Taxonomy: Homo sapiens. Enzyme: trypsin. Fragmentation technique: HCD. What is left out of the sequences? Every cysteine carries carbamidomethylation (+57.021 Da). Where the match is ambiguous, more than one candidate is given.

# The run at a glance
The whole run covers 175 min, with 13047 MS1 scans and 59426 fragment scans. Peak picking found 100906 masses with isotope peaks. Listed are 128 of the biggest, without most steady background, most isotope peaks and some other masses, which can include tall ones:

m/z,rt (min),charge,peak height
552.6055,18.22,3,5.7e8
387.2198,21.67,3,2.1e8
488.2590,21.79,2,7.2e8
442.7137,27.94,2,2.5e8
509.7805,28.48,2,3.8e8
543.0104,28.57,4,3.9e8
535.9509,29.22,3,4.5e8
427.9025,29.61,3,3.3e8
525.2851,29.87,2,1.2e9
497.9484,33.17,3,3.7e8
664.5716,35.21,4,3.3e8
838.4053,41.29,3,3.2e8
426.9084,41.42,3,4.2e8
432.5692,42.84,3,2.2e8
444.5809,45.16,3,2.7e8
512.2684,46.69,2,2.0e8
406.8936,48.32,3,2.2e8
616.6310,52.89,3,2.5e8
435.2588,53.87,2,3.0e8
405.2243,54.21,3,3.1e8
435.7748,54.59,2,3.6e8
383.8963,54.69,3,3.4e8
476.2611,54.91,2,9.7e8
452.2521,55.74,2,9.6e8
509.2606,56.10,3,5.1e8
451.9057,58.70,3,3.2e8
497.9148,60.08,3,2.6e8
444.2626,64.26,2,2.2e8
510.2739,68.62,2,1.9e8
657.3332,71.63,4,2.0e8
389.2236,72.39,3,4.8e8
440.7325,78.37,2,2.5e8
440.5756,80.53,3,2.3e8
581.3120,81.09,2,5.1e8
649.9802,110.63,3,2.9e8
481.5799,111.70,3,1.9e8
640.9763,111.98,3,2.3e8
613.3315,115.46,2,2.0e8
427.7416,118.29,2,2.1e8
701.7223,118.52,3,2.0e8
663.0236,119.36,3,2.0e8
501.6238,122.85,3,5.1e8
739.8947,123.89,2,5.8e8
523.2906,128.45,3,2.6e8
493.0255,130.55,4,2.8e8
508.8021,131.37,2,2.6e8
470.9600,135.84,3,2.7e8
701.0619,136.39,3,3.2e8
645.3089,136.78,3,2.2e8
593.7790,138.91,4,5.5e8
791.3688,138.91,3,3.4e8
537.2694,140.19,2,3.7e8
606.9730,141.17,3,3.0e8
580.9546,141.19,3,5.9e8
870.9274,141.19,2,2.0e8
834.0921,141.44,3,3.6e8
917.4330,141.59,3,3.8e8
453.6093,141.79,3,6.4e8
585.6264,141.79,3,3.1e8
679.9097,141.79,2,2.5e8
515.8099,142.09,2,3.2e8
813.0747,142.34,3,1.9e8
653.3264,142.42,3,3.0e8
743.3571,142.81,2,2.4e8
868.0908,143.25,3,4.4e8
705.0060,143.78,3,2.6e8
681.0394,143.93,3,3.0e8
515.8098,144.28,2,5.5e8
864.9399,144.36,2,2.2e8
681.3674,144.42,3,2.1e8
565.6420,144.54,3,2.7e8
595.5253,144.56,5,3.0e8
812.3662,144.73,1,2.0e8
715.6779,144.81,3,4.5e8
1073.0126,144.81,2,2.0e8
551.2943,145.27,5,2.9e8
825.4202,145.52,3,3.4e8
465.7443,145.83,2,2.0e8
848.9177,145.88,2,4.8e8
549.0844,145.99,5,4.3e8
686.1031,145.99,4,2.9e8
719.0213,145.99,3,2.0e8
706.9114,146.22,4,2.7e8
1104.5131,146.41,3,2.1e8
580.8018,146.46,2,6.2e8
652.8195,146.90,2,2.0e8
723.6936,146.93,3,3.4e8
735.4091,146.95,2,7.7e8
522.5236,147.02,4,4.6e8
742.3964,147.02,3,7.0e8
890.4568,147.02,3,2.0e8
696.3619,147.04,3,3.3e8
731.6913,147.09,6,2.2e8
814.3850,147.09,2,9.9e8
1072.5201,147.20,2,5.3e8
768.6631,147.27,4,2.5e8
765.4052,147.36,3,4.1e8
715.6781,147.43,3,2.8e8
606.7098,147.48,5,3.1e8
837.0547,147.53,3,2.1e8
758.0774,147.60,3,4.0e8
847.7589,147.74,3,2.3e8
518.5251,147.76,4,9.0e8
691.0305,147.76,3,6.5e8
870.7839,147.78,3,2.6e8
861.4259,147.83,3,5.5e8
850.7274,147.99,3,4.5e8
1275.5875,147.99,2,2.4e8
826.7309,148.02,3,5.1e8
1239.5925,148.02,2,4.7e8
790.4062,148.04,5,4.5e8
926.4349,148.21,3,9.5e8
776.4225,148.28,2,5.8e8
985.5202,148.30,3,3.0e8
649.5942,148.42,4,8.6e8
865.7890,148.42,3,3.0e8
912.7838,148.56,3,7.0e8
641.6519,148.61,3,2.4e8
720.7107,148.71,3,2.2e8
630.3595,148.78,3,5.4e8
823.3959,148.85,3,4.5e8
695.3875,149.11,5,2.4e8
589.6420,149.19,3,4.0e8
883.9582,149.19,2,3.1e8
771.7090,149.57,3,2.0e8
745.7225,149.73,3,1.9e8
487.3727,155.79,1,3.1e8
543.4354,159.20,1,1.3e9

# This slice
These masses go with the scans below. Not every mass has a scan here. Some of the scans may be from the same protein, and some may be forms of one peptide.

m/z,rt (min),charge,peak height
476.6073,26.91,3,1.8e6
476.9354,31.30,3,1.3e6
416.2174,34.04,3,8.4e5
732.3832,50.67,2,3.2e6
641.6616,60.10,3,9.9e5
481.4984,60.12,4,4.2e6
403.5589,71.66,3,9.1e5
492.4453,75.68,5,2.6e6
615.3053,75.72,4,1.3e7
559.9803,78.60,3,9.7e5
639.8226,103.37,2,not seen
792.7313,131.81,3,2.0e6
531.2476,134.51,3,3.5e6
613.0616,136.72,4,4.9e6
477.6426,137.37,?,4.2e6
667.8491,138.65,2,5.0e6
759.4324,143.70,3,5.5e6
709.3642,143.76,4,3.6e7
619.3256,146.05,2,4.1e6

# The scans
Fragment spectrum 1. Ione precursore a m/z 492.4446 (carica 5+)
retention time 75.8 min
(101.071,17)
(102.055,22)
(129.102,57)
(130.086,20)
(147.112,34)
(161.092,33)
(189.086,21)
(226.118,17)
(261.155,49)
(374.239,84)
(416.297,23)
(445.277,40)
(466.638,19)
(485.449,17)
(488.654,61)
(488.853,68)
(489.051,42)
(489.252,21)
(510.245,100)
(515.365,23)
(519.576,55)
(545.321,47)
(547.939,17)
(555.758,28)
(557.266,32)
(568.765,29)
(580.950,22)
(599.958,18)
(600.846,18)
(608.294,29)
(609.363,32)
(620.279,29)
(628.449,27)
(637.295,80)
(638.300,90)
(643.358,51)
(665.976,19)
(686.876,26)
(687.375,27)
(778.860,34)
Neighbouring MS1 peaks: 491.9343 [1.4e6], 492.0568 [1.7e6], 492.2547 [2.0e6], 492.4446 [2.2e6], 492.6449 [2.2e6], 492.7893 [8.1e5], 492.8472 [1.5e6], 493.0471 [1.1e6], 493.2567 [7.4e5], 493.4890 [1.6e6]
Top hit: RYTCEQAARHPWIAGDTALNK
Assignment confidence: 99%
Annotated peaks: b16^3 at 638.300, y3 at 374.239, b10^2 at 637.295, y1-H2O at 129.102, b12^3 at 519.576, y2 at 261.155, y4 at 445.277, y1 at 147.112, b12^2 at 778.860, b13^3 at 557.266, b9^2 at 568.765, immonium E at 102.055, b14^3 at 580.950, y1-NH3 at 130.086, b15^3 at 599.958, immonium Q at 101.071

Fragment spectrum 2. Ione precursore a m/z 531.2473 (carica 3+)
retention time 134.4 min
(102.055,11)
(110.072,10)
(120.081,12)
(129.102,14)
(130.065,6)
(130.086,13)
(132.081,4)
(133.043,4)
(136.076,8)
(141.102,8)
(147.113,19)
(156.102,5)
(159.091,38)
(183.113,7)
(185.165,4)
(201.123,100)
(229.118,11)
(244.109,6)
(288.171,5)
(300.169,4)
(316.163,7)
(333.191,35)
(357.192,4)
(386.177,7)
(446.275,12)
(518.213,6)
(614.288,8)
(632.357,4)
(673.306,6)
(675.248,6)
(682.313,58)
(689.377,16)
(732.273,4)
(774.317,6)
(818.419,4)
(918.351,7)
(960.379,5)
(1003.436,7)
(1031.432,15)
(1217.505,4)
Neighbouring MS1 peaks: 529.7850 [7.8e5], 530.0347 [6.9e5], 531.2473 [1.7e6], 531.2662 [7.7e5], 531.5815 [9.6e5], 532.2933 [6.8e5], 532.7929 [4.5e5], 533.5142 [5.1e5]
Top hit: DLGRGDCEGWLWK
Assignment confidence: 99%
Annotated peaks: a2 at 201.123, y11^2 at 682.313, immonium W at 159.091, y2 at 333.191, y1 at 147.113, y5 at 689.377, y1-H2O at 129.102, y1-NH3 at 130.086, y3 at 446.275, b2 at 229.118, immonium E at 102.055, b6 at 614.288, y2-NH3 at 316.163, internal GRGD at 386.177, internal GW at 244.109, y11-H2O^2 at 673.306, b7 at 774.317, b9 at 960.379, internal WL at 300.169, immonium C(cam) at 133.043, y6 at 818.419, internal GWL at 357.192, y4 at 632.357

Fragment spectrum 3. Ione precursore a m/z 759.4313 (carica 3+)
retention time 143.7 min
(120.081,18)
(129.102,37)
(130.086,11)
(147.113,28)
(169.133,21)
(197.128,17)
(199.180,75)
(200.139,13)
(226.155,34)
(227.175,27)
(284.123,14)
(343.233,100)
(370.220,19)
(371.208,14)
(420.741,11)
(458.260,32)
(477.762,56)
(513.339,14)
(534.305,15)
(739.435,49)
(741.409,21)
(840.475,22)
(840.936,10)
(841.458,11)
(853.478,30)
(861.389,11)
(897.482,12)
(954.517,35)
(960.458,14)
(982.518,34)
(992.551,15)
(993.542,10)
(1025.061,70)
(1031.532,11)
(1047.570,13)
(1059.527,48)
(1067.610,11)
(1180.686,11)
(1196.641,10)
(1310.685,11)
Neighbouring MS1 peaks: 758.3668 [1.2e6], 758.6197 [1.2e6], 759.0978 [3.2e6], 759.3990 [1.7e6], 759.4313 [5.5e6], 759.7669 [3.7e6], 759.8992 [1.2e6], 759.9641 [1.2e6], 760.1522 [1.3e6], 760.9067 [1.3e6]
Top hit: LLPVGRTVMVNIENPEGIPVK via the M+1 peak
Assignment confidence: 90%
Annotated peaks: y3 at 343.233, a2 at 199.180, y19^2 at 1025.061, y7 at 739.435, y1-H2O at 129.102, y9 at 982.518, y8 at 853.478, y1 at 147.113, b2 at 227.175, internal PV-CO at 169.133, y7^2 at 370.220, internal PV at 197.128, internal PEG at 284.123, y5 at 513.339, y1-NH3 at 130.086, b11 at 1180.686

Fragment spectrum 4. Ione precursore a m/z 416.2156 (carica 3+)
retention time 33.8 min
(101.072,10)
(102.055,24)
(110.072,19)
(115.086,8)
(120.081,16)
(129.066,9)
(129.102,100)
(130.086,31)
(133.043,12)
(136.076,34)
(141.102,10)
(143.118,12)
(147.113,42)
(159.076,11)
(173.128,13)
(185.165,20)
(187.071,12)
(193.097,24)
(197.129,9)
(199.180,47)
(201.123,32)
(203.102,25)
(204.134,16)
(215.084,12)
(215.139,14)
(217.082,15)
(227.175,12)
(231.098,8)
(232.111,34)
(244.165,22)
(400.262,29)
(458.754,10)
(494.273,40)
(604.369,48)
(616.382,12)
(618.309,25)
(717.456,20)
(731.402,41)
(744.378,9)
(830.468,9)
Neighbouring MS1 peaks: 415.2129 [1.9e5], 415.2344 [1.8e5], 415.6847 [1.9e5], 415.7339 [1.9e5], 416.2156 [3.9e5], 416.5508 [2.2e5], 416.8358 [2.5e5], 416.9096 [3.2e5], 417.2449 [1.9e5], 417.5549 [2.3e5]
Top hit: TEDAVDAERLK
Assignment confidence: 90%
Annotated peaks: y1-H2O at 129.102, y1 at 147.113, y6 at 731.402, y1-NH3 at 130.086, a2 at 203.102, immonium E at 102.055, y5 at 616.382, y7 at 830.468, b2 at 231.098

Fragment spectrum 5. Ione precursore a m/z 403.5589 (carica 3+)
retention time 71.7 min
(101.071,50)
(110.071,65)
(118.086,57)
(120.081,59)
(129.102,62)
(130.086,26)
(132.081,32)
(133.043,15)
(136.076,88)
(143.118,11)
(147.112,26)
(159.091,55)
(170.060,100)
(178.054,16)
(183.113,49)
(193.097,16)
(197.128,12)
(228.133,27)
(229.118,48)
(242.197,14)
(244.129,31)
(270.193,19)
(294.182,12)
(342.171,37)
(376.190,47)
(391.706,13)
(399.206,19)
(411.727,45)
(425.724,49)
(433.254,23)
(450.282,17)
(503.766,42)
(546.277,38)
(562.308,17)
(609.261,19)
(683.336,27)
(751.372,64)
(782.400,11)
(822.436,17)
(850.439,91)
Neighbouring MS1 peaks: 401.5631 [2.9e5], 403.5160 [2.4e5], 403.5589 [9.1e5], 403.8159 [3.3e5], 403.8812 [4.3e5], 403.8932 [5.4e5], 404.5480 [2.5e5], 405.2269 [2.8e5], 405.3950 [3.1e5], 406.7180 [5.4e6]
Top hit: KIHAGDEVIQV
Assignment confidence: 85%
Annotated peaks: b8 at 850.439, immonium H at 110.071, b7 at 751.372, y1 at 118.086, immonium Q at 101.071, b8^2 at 425.724, y2-NH3 at 229.118, b7^2 at 376.190, y2-H2O at 228.133, b4-NH3 at 433.254, b4 at 450.282

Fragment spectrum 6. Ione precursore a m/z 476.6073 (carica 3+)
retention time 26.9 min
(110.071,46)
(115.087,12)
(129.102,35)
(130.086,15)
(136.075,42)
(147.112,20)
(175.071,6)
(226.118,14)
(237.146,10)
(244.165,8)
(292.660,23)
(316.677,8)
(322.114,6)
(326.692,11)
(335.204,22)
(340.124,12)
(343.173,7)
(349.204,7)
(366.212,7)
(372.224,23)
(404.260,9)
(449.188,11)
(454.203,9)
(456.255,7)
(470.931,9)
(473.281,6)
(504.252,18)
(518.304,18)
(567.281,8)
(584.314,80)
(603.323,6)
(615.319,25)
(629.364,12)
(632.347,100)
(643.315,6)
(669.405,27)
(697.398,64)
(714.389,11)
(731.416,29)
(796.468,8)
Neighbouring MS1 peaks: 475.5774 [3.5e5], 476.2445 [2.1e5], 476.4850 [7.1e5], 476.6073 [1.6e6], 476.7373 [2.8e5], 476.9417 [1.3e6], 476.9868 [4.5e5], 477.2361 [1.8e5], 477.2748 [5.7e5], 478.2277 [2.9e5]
Top hit: GERLQIVNNTRK
Assignment confidence: 99%
Annotated peaks: y5 at 632.347, b5 at 584.314, b6 at 697.398, y1-H2O at 129.102, y6 at 731.416, a6 at 669.405, y5-NH3 at 615.319, b5^2 at 292.660, y1 at 147.112, y4 at 518.304, y1-NH3 at 130.086, y6-NH3 at 714.389, y3 at 404.260, prec-NH3^3 at 470.931, y5^2 at 316.677, b7 at 796.468, b4 at 456.255, b6^2 at 349.204, b3 at 343.173, y6^2 at 366.212

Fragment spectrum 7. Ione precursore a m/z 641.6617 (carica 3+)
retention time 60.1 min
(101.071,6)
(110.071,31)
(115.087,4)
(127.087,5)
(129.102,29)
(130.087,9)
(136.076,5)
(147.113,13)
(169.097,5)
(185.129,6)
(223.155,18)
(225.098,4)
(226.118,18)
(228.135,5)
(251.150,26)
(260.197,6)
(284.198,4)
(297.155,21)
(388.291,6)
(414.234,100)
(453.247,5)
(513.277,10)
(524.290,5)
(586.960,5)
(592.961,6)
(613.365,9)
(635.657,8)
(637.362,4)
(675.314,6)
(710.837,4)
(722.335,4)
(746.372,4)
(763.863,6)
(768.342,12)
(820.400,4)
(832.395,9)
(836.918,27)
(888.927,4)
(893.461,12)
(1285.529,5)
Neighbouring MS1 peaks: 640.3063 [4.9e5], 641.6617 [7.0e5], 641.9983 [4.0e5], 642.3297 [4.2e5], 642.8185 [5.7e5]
Top hit: HLSSQNRYFSEADKIK
Assignment confidence: 90%
Annotated peaks: immonium H at 110.071, y1-H2O at 129.102, y14^2 at 836.918, b2 at 251.150, a2 at 223.155, y1 at 147.113, y15^2 at 893.461, b13^2 at 768.342, b14^2 at 832.395, y1-NH3 at 130.087, prec-H2O^3 at 635.657, immonium Q at 101.071, y2 at 260.197, y3 at 388.291, b11^2 at 675.314, immonium Y at 136.076, b15^2 at 888.927, b12^2 at 710.837

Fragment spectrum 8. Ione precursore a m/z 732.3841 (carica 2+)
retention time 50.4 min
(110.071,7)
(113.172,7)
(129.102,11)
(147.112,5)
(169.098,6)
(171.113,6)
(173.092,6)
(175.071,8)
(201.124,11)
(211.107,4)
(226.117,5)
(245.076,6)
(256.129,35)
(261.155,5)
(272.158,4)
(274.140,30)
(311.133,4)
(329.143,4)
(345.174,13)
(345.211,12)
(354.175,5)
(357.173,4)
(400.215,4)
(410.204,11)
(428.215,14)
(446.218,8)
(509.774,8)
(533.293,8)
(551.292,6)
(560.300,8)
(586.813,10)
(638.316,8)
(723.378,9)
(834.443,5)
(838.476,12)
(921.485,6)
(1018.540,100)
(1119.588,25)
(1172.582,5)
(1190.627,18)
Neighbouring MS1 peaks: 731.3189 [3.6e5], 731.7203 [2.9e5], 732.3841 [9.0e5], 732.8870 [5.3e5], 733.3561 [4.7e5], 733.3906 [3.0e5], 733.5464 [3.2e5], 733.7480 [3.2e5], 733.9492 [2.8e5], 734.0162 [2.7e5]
Top hit: SSVATPSSTISTPTK
Assignment confidence: 99%
Annotated peaks: y10 at 1018.540, b3-H2O at 256.129, b3 at 274.140, y11 at 1119.588, y12 at 1190.627, b5-H2O at 428.215, b4 at 345.174, y3 at 345.211, y1-H2O at 129.102, internal IS at 201.124, y12-H2O^2 at 586.813, prec-H2O^2 at 723.378, y11^2 at 560.300, y5 at 533.293, b5 at 446.218, y10^2 at 509.774, b2 at 175.071, internal AT at 173.092, internal VA at 171.113, y11-H2O^2 at 551.292, y9 at 921.485, y1 at 147.112, y8 at 834.443, internal VAT at 272.158

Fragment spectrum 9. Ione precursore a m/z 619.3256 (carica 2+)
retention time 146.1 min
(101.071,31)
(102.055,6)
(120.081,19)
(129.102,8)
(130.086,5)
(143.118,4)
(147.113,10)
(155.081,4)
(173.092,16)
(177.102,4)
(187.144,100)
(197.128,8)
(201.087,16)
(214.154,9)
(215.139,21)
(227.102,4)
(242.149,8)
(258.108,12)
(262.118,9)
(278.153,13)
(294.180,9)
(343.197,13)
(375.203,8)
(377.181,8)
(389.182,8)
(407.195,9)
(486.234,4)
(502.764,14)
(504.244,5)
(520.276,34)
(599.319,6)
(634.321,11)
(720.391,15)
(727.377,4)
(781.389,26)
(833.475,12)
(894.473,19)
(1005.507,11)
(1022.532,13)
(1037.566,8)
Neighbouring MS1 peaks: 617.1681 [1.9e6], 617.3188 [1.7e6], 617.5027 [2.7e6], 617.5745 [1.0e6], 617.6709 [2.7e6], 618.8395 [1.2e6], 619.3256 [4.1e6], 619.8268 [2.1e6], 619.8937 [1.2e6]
Top hit: AEGFISLPEFK
Assignment confidence: 99%
Annotated peaks: y4 at 520.276, immonium F at 120.081, a2 at 173.092, b2 at 201.087, y6 at 720.391, y7 at 833.475, b3 at 258.108, y1 at 147.113, y2 at 294.180, y9 at 1037.566, y1-H2O at 129.102, immonium E at 102.055, y1-NH3 at 130.086

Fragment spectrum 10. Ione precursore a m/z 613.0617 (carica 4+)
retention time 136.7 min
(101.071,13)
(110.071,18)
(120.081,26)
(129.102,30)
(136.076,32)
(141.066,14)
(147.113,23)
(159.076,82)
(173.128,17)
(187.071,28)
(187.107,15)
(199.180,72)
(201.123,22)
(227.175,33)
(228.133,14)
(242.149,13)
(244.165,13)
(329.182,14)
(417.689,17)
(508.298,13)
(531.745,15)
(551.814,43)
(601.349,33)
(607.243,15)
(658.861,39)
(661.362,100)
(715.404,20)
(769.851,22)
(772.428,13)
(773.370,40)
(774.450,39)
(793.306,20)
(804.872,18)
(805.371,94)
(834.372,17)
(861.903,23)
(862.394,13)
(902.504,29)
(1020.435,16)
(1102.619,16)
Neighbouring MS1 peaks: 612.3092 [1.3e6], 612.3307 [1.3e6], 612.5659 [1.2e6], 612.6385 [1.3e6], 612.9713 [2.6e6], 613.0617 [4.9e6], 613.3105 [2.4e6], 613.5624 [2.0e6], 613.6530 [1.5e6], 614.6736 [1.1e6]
Top hit: DAPDHQELNLDVSLQLPSRSSK
Assignment confidence: 99%
Annotated peaks: y6 at 661.362, a2 at 159.076, y10^2 at 551.814, y12^2 at 658.861, y7 at 774.450, y11^2 at 601.349, y1-H2O at 129.102, y8 at 902.504, b2 at 187.071, y1 at 147.113, internal SL at 201.123, y13^2 at 715.404, b7 at 793.306, immonium H at 110.071, internal SL-CO at 173.128, y10 at 1102.619, b9 at 1020.435, internal PDHQE at 607.243, internal VS at 187.107, internal SLQ at 329.182, internal LN at 228.133, internal LQ at 242.149, y14^2 at 772.428, immonium Q at 101.071, y9^2 at 508.298

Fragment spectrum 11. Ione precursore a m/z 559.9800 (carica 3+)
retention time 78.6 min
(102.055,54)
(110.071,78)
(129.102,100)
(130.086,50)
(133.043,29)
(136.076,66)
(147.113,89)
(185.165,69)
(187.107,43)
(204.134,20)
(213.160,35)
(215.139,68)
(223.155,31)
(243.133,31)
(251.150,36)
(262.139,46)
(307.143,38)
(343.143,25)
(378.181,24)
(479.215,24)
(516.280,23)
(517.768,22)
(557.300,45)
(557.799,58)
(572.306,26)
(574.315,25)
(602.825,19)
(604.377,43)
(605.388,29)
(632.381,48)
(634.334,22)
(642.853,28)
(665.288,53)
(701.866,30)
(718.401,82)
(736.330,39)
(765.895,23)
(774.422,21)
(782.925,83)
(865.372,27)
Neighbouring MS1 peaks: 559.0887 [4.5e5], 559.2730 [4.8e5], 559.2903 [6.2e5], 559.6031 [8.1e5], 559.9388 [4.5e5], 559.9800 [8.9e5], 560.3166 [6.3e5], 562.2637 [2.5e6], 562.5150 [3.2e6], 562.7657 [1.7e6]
Top hit: IEGDHGARVVLVAVDK
Assignment confidence: 90%
Annotated peaks: y1-H2O at 129.102, y1 at 147.113, y15^2 at 782.925, y14^2 at 718.401, immonium H at 110.071, a2 at 215.139, immonium E at 102.055, y1-NH3 at 130.086, y12^2 at 632.381, y2 at 262.139, b2 at 243.133, b11^2 at 574.315, b10^2 at 517.768
Likely co-fragmented peptide: VLPMNTGVEAGETACK/3 at m/z 559.60, with b2 at 213.160, y2 at 307.143, y3 at 378.181, y6 at 665.288, y7 at 736.330, y8 at 865.372

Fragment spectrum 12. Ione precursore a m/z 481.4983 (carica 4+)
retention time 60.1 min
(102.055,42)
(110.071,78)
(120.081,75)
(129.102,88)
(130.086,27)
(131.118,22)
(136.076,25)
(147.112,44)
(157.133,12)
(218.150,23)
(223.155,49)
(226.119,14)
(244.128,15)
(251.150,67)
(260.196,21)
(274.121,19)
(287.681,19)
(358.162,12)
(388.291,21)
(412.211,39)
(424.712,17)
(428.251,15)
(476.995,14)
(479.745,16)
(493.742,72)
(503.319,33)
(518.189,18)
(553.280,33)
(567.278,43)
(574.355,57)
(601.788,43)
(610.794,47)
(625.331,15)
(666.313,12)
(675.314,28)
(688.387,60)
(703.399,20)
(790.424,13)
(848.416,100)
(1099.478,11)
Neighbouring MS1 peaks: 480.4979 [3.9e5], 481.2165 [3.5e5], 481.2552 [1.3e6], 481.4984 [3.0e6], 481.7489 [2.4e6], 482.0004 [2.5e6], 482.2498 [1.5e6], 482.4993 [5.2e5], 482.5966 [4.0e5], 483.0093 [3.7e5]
Same neutral mass as scan 7, at another charge and at about the same time. Shared peaks include scan 7's b2, b11^2, y1, y2 and y3.
Top hit: HLSSQNRYFSEADKIK
Assignment confidence: 99%
Annotated peaks: y1-H2O at 129.102, immonium H at 110.071, immonium F at 120.081, b8^2 at 493.742, b2 at 251.150, y5 at 574.355, a2 at 223.155, b10^2 at 610.794, y1 at 147.112, b10-H2O^2 at 601.788, b9^2 at 567.278, immonium E at 102.055, b7^2 at 412.211, y4 at 503.319, b11^2 at 675.314, y1-NH3 at 130.086, immonium Y at 136.076, y2 at 260.196, y3 at 388.291, y6 at 703.399, y5^2 at 287.681, internal ADKI at 428.251, internal DK at 244.128, prec-H2O^4 at 476.995, y7 at 790.424, b11-H2O^2 at 666.313

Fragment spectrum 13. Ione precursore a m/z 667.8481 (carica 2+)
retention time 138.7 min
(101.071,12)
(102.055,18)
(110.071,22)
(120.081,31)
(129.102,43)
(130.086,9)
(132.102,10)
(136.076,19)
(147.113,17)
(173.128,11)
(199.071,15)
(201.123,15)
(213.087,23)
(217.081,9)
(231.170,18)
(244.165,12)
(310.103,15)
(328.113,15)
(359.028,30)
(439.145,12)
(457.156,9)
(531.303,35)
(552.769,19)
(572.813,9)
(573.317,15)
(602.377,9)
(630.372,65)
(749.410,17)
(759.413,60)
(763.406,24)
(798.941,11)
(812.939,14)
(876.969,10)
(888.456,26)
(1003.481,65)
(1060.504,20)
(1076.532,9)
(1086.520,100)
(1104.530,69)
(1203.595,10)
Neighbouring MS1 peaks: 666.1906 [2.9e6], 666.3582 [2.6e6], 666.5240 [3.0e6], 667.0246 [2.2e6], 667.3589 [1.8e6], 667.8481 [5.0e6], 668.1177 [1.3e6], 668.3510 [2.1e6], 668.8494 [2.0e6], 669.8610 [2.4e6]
Top hit: RFNIVEEDTVL
Assignment confidence: 99%
Annotated peaks: b9-H2O at 1086.520, b9 at 1104.530, b8 at 1003.481, b5 at 630.372, b6 at 759.413, b4 at 531.303, immonium F at 120.081, b7 at 888.456, b9^2 at 552.769, immonium E at 102.055, y2 at 231.170, internal DT-H2O at 199.071, internal TV at 201.123, internal TV-CO at 173.128, y1 at 132.102, b10 at 1203.595, a9 at 1076.532, a5 at 602.377, internal DT at 217.081

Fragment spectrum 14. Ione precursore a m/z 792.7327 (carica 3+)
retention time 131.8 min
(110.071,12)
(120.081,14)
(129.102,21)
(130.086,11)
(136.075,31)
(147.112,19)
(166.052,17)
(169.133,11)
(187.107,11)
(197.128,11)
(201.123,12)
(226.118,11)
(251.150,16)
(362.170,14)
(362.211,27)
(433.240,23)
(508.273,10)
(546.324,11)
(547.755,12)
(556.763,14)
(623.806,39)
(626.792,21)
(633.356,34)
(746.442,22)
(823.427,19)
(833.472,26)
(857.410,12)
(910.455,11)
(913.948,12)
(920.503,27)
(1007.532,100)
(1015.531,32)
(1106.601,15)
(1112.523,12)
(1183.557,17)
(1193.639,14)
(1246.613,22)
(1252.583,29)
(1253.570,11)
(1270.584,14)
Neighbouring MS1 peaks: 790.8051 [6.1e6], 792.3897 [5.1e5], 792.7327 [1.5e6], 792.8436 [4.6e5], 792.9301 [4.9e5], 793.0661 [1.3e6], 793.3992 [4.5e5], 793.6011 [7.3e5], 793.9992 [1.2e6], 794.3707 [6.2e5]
Top hit: LHLGSSLDSSN[+0.9840]ASVSSSLSLASQK
Assignment confidence: 95%
Annotated peaks: y10 at 1007.532, y6 at 633.356, b13-H2O at 1252.583, y9 at 920.503, y8 at 833.472, y4 at 433.240, y7 at 746.442, y1-H2O at 129.102, b13-H2O^2 at 626.792, b8 at 823.427, y1 at 147.112, b12 at 1183.557, b2 at 251.150, y11 at 1106.601, b13 at 1270.584, b11^2 at 556.763, y12 at 1193.639, internal SL at 201.123, immonium H at 110.071, b11-H2O^2 at 547.755, b11 at 1112.523, y5 at 546.324, internal SV at 187.107, y1-NH3 at 130.086, b13-NH3 at 1253.570, b9 at 910.455

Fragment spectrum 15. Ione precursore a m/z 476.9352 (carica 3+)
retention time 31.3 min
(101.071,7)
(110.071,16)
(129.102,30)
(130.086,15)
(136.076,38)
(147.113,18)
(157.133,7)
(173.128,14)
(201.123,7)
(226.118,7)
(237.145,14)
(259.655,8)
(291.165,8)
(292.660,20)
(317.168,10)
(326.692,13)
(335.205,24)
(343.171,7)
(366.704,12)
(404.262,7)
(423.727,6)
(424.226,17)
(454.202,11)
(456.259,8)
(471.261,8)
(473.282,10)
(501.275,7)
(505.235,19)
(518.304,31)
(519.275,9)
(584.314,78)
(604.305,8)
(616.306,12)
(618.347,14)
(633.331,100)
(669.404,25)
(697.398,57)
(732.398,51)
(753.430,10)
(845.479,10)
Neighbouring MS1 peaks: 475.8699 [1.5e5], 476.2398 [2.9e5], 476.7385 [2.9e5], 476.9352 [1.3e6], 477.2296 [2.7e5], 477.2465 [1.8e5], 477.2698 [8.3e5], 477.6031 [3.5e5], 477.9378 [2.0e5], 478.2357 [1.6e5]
Against scan 6, the neutral mass is about 0.98 Da heavier. Shared peaks include scan 6's b3, b4, b5, b5^2, b6, y1, y3 and y4. Moved by the same mass, divided by the ion's charge: scan 6's y5 to 633.331, y5^2 to 317.168, y6 to 732.398, y6^2 to 366.704.
Top hit: GERLQIVN[+0.9840]NTRK
Assignment confidence: 99%
Annotated peaks: y5 at 633.331, b5 at 584.314, b6 at 697.398, y6 at 732.398, y4 at 518.304, y1-H2O at 129.102, a6 at 669.404, b5^2 at 292.660, y1 at 147.113, y1-NH3 at 130.086, y6^2 at 366.704, y5-NH3 at 616.306, y5^2 at 317.168, y7 at 845.479, b4 at 456.259, y4^2 at 259.655, prec-NH3^3 at 471.261, b3 at 343.171, immonium Q at 101.071, y4-NH3 at 501.275, y3 at 404.262

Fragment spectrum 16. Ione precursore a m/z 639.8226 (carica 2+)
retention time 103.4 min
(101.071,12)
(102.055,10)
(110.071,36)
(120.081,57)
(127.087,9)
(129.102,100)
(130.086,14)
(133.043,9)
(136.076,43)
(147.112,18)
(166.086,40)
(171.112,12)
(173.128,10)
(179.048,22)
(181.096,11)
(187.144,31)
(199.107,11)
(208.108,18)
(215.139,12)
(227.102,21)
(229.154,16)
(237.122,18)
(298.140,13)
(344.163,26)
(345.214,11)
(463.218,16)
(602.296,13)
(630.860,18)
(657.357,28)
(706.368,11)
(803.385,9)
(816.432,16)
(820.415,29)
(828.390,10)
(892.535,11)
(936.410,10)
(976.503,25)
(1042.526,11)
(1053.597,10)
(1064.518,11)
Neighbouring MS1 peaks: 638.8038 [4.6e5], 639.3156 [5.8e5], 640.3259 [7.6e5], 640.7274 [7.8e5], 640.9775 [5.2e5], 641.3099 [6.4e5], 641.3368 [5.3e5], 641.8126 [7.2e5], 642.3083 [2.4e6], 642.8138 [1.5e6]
Top hit: TLKPGTMSPEAF
Assignment confidence: 80%
Annotated peaks: immonium F at 120.081, y1 at 166.086, a2 at 187.144, y2 at 237.122, y4 at 463.218, b8 at 816.432, internal PEA at 298.140, b2 at 215.139, y10 at 1064.518, b10 at 1042.526, y9 at 936.410, immonium E at 102.055

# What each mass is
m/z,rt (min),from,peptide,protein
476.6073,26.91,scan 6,GERLQIVNNTRK,SRC (or a close relative)
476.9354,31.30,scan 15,GERLQIVN[+0.9840]NTRK,SRC (or a close relative)
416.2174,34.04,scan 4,TEDAVDAERLK,C3
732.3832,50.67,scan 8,SSVATPSSTISTPTK,CNKSR2
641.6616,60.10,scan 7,HLSSQNRYFSEADKIK,IMPDH2
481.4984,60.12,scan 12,HLSSQNRYFSEADKIK,IMPDH2
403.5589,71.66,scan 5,KIHAGDEVIQV,CNKSR2 (or a close relative)
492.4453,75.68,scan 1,RYTCEQAARHPWIAGDTALNK,CAMK1D
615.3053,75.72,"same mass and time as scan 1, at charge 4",RYTCEQAARHPWIAGDTALNK,CAMK1D
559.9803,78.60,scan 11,IEGDHGARVVLVAVDK,C3
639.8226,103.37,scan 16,TLKPGTMSPEAF (uncertain),"SRC (or a close relative), if the peptide is right"
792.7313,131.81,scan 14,LHLGSSLDSSN[+0.9840]ASVSSSLSLASQK,CAMK1D
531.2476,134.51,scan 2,DLGRGDCEGWLWK,CNKSR2
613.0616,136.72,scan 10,DAPDHQELNLDVSLQLPSRSSK,C3
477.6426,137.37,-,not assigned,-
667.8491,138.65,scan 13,RFNIVEEDTVL,CNKSR2
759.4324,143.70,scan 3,LLPVGRTVMVNIENPEGIPVK via the M+1 peak,C3
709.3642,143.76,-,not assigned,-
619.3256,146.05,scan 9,AEGFISLPEFK,CNKSR2

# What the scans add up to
- Scans 1 and 14: 2 peptides of Calcium/calmodulin-dependent protein kinase type 1D (CAMK1D, Q8IU85). These scans cover residues 267-287 and 322-345 of its 385 residues.
- Scans 2, 5, 8, 9 and 13: 5 peptides of Connector enhancer of kinase suppressor of ras 2 (CNKSR2, Q8WXI2). These scans cover residues 255-265, 328-342, 402-412, 567-579 and 614-624 of its 1034 residues. 1 of the peptides could also come from a close relative.
- Scans 3, 4, 10 and 11: 4 peptides of Complement C3 (C3, P01024). These scans cover residues 156-176, 585-600, 991-1001 and 1285-1306 of its 1663 residues.